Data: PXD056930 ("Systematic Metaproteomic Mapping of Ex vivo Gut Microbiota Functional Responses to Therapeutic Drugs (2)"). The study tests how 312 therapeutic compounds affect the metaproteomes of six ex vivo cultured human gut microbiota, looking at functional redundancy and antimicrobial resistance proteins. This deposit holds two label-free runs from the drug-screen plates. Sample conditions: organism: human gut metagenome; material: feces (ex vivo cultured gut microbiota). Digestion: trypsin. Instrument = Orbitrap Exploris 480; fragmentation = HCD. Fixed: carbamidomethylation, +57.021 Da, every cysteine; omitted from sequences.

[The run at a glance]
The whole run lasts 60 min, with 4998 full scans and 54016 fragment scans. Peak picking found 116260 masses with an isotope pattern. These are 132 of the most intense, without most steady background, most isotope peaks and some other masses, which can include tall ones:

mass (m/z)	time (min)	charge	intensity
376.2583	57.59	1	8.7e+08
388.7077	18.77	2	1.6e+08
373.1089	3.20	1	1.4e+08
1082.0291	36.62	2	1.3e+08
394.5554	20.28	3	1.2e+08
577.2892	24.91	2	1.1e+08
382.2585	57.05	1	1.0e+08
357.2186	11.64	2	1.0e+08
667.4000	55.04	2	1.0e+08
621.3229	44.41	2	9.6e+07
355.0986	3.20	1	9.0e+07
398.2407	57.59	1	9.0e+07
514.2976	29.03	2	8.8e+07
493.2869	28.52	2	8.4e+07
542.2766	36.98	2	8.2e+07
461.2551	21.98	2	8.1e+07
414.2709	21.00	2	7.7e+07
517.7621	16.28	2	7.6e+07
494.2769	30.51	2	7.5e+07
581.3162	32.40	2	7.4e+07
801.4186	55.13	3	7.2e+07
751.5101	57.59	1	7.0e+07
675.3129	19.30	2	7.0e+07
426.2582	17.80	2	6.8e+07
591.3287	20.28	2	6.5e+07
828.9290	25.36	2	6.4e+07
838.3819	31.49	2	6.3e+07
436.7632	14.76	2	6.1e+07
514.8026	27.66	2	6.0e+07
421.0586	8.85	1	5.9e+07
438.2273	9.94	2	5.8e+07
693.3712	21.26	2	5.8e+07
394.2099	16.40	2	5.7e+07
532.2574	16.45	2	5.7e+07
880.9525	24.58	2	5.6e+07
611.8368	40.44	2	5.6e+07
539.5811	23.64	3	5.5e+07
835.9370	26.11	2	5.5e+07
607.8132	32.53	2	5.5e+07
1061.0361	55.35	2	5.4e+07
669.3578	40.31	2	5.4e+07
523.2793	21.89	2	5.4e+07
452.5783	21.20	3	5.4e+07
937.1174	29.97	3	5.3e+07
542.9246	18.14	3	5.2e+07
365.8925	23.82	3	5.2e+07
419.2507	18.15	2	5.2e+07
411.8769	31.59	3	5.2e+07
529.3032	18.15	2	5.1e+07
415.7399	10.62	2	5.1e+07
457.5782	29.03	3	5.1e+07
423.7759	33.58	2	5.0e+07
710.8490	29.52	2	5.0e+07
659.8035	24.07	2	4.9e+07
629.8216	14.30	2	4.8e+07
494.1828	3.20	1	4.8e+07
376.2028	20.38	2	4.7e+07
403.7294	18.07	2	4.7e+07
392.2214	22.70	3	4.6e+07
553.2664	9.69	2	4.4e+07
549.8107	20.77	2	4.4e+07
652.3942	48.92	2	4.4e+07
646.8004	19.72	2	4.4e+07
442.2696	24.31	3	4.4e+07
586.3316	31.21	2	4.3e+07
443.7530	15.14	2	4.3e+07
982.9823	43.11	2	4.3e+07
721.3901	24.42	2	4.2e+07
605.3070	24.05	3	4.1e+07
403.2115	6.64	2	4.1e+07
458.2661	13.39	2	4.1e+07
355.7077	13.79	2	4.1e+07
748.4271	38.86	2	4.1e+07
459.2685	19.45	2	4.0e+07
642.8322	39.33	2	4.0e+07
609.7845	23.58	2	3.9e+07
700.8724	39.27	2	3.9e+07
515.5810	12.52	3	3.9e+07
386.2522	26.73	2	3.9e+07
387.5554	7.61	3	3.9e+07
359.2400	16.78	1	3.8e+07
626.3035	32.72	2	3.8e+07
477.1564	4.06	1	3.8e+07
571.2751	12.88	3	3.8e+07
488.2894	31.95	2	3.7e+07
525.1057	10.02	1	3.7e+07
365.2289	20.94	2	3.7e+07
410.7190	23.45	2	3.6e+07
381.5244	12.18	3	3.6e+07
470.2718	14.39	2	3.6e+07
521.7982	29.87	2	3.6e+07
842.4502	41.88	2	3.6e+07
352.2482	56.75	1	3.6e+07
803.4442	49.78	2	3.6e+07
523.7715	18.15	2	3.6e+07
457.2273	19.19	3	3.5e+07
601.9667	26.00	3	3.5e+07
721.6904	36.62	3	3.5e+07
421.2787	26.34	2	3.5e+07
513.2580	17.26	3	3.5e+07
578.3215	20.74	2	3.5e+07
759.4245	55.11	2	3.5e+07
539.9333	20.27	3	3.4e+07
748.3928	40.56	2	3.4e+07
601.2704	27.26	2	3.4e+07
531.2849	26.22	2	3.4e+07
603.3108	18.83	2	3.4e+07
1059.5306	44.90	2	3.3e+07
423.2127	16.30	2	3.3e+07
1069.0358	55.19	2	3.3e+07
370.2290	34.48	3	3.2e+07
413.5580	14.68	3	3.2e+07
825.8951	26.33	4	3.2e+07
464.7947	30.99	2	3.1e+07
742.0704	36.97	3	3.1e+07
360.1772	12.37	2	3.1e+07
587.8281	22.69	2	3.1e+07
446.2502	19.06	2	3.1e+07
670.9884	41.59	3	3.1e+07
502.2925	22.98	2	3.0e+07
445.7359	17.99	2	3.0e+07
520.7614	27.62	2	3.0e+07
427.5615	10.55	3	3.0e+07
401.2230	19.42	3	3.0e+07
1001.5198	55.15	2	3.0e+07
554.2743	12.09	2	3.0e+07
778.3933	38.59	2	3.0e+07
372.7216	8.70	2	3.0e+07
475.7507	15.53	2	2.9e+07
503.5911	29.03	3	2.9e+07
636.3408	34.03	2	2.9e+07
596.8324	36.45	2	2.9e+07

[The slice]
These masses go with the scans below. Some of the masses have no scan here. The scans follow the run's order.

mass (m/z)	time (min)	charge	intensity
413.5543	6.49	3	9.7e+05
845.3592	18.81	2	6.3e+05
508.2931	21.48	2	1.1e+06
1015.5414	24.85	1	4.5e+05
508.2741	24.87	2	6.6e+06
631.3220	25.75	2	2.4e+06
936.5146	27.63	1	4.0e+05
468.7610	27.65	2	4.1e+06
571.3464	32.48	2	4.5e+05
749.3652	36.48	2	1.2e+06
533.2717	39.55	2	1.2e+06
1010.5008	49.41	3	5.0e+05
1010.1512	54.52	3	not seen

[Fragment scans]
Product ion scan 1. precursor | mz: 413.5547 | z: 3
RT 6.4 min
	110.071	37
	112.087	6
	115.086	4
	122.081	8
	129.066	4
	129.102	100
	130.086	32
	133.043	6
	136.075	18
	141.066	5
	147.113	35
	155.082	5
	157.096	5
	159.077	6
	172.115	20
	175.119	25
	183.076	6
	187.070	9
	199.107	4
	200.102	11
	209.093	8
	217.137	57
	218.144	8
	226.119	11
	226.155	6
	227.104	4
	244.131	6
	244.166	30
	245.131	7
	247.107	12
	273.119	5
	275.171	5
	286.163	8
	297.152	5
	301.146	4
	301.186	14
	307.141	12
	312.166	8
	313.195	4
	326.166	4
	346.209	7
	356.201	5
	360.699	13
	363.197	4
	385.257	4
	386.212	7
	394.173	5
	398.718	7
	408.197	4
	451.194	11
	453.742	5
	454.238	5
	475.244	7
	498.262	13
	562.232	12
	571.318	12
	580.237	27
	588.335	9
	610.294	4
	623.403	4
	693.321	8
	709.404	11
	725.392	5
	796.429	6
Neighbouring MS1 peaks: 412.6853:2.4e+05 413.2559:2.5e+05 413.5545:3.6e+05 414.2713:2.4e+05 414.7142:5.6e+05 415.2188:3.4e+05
Leading candidate: DKAQAHIEAGAK, firm
Fragment matches: imm. H at 110.071; y1-H2O at 129.102; y1-NH3 at 130.086; y1 at 147.113; AGA internal at 200.102; b2-H2O at 226.119; b2-NH3 at 227.104; b2 at 244.131; y3 at 275.171; b3-H2O at 297.152; b6 2+ at 326.166; y4 at 346.209; y7 2+ at 363.197; y8 2+ at 398.718; AQAH internal at 408.197; y9-H2O 2+ at 453.742; y9-NH3 2+ at 454.238; y5 at 475.244; y10 2+ at 498.262; y6 at 588.335; y7 at 725.392; y8 at 796.429

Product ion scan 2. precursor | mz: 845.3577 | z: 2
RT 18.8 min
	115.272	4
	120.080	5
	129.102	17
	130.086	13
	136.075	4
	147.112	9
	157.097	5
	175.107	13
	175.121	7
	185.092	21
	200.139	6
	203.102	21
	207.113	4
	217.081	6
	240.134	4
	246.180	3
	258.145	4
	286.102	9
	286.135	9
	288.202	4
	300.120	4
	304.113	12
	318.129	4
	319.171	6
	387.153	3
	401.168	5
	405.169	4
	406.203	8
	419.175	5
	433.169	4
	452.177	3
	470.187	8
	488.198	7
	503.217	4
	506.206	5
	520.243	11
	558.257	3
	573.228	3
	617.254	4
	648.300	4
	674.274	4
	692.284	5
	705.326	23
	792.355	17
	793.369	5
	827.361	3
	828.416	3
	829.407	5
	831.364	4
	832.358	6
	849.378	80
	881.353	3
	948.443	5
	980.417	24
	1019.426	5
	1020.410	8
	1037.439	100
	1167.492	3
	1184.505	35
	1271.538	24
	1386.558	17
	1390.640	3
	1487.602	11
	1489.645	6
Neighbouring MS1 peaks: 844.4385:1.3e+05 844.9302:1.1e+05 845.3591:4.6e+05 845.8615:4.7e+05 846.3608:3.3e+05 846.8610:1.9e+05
Leading candidate: TTTDSFGMGSGQNSGSR, firm
Fragment matches: imm. F at 120.080; a2 at 175.107; y1 at 175.121; b2-H2O at 185.092; b2 at 203.102; TD internal at 217.081; TDS-H2O internal at 286.102; b3-H2O at 286.135; TTD-H2O internal at 300.120; TDS internal at 304.113; TTD internal at 318.129; y3 at 319.171; b4-H2O at 401.168; y4 at 406.203; b4 at 419.175; b5-H2O at 488.198; y5-NH3 at 503.217; b5 at 506.206; y5 at 520.243; y6 at 648.300; b7-H2O at 692.284; y7 at 705.326; y8 at 792.355; y9-H2O at 831.364; y9-NH3 at 832.358; y9 at 849.378; y10 at 980.417; y11-H2O at 1019.426; y11-NH3 at 1020.410; y11 at 1037.439; y12 at 1184.505; y13 at 1271.538; y14 at 1386.558; y15 at 1487.602

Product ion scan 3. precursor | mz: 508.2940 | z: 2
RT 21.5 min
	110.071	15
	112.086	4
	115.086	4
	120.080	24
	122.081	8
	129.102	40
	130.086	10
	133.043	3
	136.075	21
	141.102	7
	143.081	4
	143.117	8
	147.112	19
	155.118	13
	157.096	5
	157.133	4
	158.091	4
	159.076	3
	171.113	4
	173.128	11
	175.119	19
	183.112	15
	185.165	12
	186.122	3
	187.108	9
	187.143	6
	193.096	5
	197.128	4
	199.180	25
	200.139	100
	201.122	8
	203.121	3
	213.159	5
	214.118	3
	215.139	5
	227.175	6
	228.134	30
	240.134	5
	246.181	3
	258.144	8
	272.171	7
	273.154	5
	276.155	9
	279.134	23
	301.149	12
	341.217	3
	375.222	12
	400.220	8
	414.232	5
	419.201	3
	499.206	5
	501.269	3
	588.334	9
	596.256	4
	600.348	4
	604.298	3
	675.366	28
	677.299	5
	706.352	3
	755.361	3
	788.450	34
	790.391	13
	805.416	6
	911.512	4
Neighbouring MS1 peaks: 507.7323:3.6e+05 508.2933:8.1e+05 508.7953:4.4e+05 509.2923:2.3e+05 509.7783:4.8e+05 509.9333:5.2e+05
Leading candidate: NIISGGVVEK, firm
Fragment matches: y1-H2O at 129.102; y1-NH3 at 130.086; y1 at 147.112; a2 at 200.139; GGV internal at 214.118; b2 at 228.134; y2-H2O at 258.144; y2 at 276.155; SGGV internal at 301.149; b3 at 341.217; y3 at 375.222; y6 at 588.334; y7 at 675.366; y8 at 788.450

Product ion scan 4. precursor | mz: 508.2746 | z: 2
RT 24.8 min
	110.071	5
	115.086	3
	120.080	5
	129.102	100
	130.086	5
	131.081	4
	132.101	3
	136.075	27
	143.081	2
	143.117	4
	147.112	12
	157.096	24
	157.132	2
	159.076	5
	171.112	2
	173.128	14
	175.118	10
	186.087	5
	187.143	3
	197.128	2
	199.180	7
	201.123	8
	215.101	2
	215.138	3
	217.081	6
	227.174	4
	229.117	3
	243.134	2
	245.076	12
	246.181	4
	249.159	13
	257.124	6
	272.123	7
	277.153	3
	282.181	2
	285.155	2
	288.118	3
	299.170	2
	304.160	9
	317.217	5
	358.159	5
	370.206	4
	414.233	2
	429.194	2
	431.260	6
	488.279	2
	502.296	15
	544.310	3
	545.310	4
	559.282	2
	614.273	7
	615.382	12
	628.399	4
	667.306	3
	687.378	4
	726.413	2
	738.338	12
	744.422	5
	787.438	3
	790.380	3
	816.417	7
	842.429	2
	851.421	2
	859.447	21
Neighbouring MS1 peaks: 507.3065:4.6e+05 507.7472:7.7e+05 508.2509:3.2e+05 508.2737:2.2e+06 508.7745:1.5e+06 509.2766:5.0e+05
Leading candidate: GVDELANAVK, firm
Fragment matches: a2 at 129.102; y1-NH3 at 130.086; AV-CO internal at 143.117; y1 at 147.112; b2 at 157.096; AV internal at 171.112; AN internal at 186.087; VD internal at 215.101; EL-CO internal at 215.138; DE-CO internal at 217.081; EL internal at 243.134; DE internal at 245.076; y2 at 246.181; ANA internal at 257.124; b3 at 272.123; NAV internal at 285.155; LAN internal at 299.170; y3 at 317.217; DEL internal at 358.159; LANA internal at 370.206; y4-NH3 at 414.233; DELA internal at 429.194; y4 at 431.260; y5 at 502.296; y6 at 615.382; y7-H2O at 726.413; y7 at 744.422; y8-NH3 at 842.429; b9-H2O at 851.421; y8 at 859.447

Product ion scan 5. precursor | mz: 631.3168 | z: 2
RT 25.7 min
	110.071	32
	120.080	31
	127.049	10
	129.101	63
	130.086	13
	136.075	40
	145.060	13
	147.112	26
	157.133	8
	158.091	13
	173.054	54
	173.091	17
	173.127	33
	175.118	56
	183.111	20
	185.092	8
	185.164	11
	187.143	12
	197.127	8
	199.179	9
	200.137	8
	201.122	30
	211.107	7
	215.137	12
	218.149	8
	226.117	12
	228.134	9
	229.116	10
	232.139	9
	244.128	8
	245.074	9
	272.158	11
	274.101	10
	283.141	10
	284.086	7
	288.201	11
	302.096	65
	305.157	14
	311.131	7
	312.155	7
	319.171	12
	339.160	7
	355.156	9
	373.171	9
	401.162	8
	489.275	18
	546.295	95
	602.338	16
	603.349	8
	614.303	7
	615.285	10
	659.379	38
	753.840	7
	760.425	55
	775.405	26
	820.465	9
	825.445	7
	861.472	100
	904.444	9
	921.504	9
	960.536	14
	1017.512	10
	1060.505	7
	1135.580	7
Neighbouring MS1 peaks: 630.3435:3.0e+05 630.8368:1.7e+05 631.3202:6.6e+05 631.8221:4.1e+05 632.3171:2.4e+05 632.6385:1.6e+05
Leading candidate: GDEVTTLGGISGR, good
Fragment matches: a2 at 145.060; y1-NH3 at 158.091; b2 at 173.054; VT-CO internal at 173.127; y1 at 175.118; VT-H2O internal at 183.111; TL-CO internal at 187.143; TL-H2O internal at 197.127; VT internal at 201.122; EV-H2O internal at 211.107; TL internal at 215.137; LGG internal at 228.134; EV internal at 229.116; y2 at 232.139; DE internal at 245.074; TLG internal at 272.158; a3 at 274.101; b3-H2O at 284.086; b3 at 302.096; y3 at 319.171; a4 at 373.171; b4 at 401.162; y5 at 489.275; y6 at 546.295; y7 at 659.379; y8 at 760.425; y9 at 861.472; y10 at 960.536

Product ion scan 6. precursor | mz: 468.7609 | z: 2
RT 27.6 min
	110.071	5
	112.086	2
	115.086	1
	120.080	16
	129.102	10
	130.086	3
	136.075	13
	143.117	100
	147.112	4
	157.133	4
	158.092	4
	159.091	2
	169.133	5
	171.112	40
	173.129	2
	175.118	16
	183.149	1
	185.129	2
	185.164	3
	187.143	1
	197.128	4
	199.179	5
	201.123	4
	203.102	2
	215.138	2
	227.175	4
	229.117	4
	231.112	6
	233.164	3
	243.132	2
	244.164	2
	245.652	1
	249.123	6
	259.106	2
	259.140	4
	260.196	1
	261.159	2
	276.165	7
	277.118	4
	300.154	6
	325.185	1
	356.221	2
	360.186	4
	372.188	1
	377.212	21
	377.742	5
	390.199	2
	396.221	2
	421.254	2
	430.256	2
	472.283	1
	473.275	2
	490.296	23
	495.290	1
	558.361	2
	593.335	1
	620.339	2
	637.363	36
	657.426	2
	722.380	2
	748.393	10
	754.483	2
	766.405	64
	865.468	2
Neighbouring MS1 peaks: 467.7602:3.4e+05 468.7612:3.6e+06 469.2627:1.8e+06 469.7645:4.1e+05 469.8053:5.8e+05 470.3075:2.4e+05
Leading candidate: AVEFLTTR, firm
Fragment matches: imm. R-NH3 at 112.086; imm. F at 120.080; a2 at 143.117; y1-NH3 at 158.092; b2 at 171.112; y1 at 175.118; LT-CO internal at 187.143; LT-H2O internal at 197.128; VE-CO internal at 201.123; TT internal at 203.102; LT internal at 215.138; VE internal at 229.117; FL-CO internal at 233.164; y4 2+ at 245.652; EF-CO internal at 249.123; EF-H2O internal at 259.106; y2-NH3 at 259.140; FL internal at 261.159; y2 at 276.165; EF internal at 277.118; b3 at 300.154; y3-NH3 at 360.186; EFL-H2O internal at 372.188; y3 at 377.212; EFL internal at 390.199; y4-H2O at 472.283; y4 at 490.296; y5-NH3 at 620.339; y5 at 637.363; y6-H2O at 748.393; y6 at 766.405; y7 at 865.468

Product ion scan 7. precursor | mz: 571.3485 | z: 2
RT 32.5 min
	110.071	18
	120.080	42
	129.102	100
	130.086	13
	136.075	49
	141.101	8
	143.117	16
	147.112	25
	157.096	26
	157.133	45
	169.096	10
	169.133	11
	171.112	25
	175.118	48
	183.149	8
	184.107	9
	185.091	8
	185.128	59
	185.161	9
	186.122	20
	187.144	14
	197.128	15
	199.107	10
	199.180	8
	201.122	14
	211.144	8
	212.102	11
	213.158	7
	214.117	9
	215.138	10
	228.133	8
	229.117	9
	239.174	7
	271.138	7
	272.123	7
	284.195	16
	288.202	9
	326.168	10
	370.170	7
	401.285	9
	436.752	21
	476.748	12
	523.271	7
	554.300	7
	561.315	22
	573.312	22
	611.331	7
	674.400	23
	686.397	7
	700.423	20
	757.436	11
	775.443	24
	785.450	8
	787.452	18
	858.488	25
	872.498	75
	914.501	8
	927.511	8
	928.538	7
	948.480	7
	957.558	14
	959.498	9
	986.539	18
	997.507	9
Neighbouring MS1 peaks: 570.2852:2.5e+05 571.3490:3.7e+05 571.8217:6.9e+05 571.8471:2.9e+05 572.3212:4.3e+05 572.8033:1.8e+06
Leading candidate: LAVASPLLETK, good
Fragment matches: y1-H2O at 129.102; y1-NH3 at 130.086; y1 at 147.112; a2 at 157.133; b2 at 185.128; b3 at 284.195; y6 at 700.423; y7 at 787.452; y8 at 858.488; y9 at 957.558
Likely co-fragmented peptide: GVNPTLCIIR (2+, m/z 571.82): b2 at 157.096; y1 at 175.118; b3 at 271.138; y2 at 288.202; y3 at 401.285; y4 at 561.315; y5 at 674.400; y6 at 775.443; y7 at 872.498; y8 at 986.539

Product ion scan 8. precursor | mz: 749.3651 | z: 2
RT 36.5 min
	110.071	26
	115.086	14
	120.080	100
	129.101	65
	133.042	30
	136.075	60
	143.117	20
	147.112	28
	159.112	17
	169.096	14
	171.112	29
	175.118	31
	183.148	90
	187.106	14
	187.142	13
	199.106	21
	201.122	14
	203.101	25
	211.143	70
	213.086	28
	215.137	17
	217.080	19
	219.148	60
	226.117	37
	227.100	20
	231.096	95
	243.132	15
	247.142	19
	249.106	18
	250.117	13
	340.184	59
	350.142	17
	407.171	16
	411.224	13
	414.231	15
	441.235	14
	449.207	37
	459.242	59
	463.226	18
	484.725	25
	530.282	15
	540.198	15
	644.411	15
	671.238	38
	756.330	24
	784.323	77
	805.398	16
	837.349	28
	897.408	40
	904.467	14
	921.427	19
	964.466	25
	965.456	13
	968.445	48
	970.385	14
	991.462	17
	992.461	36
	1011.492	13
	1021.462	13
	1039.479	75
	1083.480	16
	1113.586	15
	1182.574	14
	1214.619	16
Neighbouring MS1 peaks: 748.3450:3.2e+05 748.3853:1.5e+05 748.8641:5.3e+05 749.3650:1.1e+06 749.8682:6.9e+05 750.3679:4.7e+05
Leading candidate: HGETDMIIAAPIET, firm
Fragment matches: imm. H at 110.071; y2-H2O at 231.096; y2 at 249.106; PIE internal at 340.184; y4-H2O at 441.235; b8 2+ at 449.207; y4 at 459.242; b9 2+ at 484.725; y5 at 530.282; b5 at 540.198; b6 at 671.238; a7 at 756.330; b7 at 784.323; b8 at 897.408; b9 at 968.445; b10-H2O at 1021.462; b10 at 1039.479

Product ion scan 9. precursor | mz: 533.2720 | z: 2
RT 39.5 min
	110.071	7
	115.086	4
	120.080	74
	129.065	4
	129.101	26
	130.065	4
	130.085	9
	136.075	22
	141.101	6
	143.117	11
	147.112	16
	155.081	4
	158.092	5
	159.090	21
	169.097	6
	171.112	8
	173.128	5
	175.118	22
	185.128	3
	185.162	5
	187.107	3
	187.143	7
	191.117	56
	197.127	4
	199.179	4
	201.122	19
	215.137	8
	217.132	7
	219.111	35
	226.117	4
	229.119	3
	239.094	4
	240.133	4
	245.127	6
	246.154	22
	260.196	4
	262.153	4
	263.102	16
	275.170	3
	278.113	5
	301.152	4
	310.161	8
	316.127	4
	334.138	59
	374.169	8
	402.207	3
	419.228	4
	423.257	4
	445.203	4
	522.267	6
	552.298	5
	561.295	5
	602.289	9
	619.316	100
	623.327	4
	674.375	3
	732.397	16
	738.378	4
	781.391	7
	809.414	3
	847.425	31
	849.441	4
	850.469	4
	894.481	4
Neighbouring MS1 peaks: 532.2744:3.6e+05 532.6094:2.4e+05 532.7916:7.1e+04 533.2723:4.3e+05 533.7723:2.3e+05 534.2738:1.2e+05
Leading candidate: AFDIPFEAR, firm
Fragment matches: imm. F at 120.080; y1-NH3 at 158.092; y1 at 175.118; a2 at 191.117; DI-CO internal at 201.122; PF-CO internal at 217.132; b2 at 219.111; DI internal at 229.119; PF internal at 245.127; y2 at 246.154; FD internal at 263.102; y5-H2O 2+ at 301.152; y5 2+ at 310.161; b3-H2O at 316.127; b3 at 334.138; PFE internal at 374.169; PFEA internal at 445.203; y4 at 522.267; y5-NH3 at 602.289; y5 at 619.316; y6 at 732.397; y7 at 847.425

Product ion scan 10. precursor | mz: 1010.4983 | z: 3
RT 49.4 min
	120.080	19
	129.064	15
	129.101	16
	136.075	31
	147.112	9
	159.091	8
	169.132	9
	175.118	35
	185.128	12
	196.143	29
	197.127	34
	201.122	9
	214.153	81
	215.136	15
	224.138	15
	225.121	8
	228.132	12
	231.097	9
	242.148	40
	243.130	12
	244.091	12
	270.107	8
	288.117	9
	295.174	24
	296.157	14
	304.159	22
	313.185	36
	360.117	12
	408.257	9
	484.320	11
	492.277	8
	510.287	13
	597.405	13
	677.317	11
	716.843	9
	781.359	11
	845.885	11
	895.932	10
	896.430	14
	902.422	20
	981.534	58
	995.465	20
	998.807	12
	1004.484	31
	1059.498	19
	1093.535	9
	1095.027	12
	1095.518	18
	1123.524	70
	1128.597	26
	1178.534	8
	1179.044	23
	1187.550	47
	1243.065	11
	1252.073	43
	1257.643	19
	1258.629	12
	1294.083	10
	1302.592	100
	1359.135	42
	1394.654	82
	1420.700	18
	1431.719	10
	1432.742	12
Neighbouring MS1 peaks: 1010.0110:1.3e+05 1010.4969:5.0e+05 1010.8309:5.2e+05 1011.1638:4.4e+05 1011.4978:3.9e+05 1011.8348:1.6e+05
Leading candidate: QIALTEQGAQWLEENREQVEMIEER, firm
Fragment matches: GA internal at 129.064; imm. W at 159.091; y1 at 175.118; IA internal at 185.128; LT-H2O internal at 197.127; a2 at 214.153; LT internal at 215.136; b2-H2O at 224.138; b2-NH3 at 225.121; QV internal at 228.132; TE internal at 231.097; b2 at 242.148; EN internal at 244.091; b3-H2O at 295.174; b3-NH3 at 296.157; y2 at 304.159; b3 at 313.185; b4-H2O at 408.257; b5-NH3 at 510.287; y5 at 677.317; y11 2+ at 716.843; y12 2+ at 781.359; y13 2+ at 845.885; y14 2+ at 902.422; y15 2+ at 995.465; p-H2O 3+ at 1004.484; y16 2+ at 1059.498; y18 2+ at 1123.524; y19-H2O 2+ at 1178.534; y19-NH3 2+ at 1179.044; y19 2+ at 1187.550; y20-H2O 2+ at 1243.065; y20 2+ at 1252.073; y21-NH3 2+ at 1294.083; y21 2+ at 1302.592; y22 2+ at 1359.135; y23 2+ at 1394.654

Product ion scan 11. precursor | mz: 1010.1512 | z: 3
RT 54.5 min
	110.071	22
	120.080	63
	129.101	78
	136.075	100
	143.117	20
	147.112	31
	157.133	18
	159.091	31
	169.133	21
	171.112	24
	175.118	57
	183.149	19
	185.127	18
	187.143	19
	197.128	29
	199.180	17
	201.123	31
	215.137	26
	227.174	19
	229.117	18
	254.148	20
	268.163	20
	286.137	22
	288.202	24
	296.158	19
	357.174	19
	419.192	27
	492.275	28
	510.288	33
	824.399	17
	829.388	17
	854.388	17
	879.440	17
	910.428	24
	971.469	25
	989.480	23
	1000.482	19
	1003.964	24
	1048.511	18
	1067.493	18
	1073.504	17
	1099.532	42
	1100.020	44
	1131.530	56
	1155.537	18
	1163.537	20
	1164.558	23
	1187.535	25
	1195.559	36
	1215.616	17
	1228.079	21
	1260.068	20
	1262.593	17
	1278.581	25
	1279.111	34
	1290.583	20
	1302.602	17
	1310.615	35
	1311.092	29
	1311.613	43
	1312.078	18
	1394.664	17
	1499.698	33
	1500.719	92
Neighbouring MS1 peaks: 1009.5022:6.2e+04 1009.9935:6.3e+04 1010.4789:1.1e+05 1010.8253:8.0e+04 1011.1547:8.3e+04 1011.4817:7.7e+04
Leading candidate: [-17.0265]-QIALTEQGAQWLEENREQVEM[+15.9949]IEER, good
Fragment matches: imm. W at 159.091; y1 at 175.118; a2 at 197.128; a3 at 268.163; b3 at 296.158; EQV internal at 357.174; b5-H2O at 492.275; b5 at 510.288; b8 at 824.399; y14 2+ at 910.428; y16 2+ at 1067.493; y18 2+ at 1131.530; y19 2+ at 1195.559; y20-CH4SO 2+ at 1228.079; y20 2+ at 1260.068; y21 2+ at 1310.615

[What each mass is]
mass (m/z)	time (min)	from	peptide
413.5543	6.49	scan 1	DKAQAHIEAGAK
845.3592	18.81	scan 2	TTTDSFGMGSGQNSGSR
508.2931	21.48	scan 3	NIISGGVVEK
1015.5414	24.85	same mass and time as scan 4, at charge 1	GVDELANAVK
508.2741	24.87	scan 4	GVDELANAVK
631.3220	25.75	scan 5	GDEVTTLGGISGR
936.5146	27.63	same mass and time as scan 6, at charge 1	AVEFLTTR
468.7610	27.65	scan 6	AVEFLTTR
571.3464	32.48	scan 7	LAVASPLLETK
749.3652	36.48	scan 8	HGETDMIIAAPIET
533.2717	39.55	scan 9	AFDIPFEAR
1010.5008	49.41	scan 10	QIALTEQGAQWLEENREQVEMIEER
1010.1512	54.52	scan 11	[-17.0265]-QIALTEQGAQWLEENREQVEM[+15.9949]IEER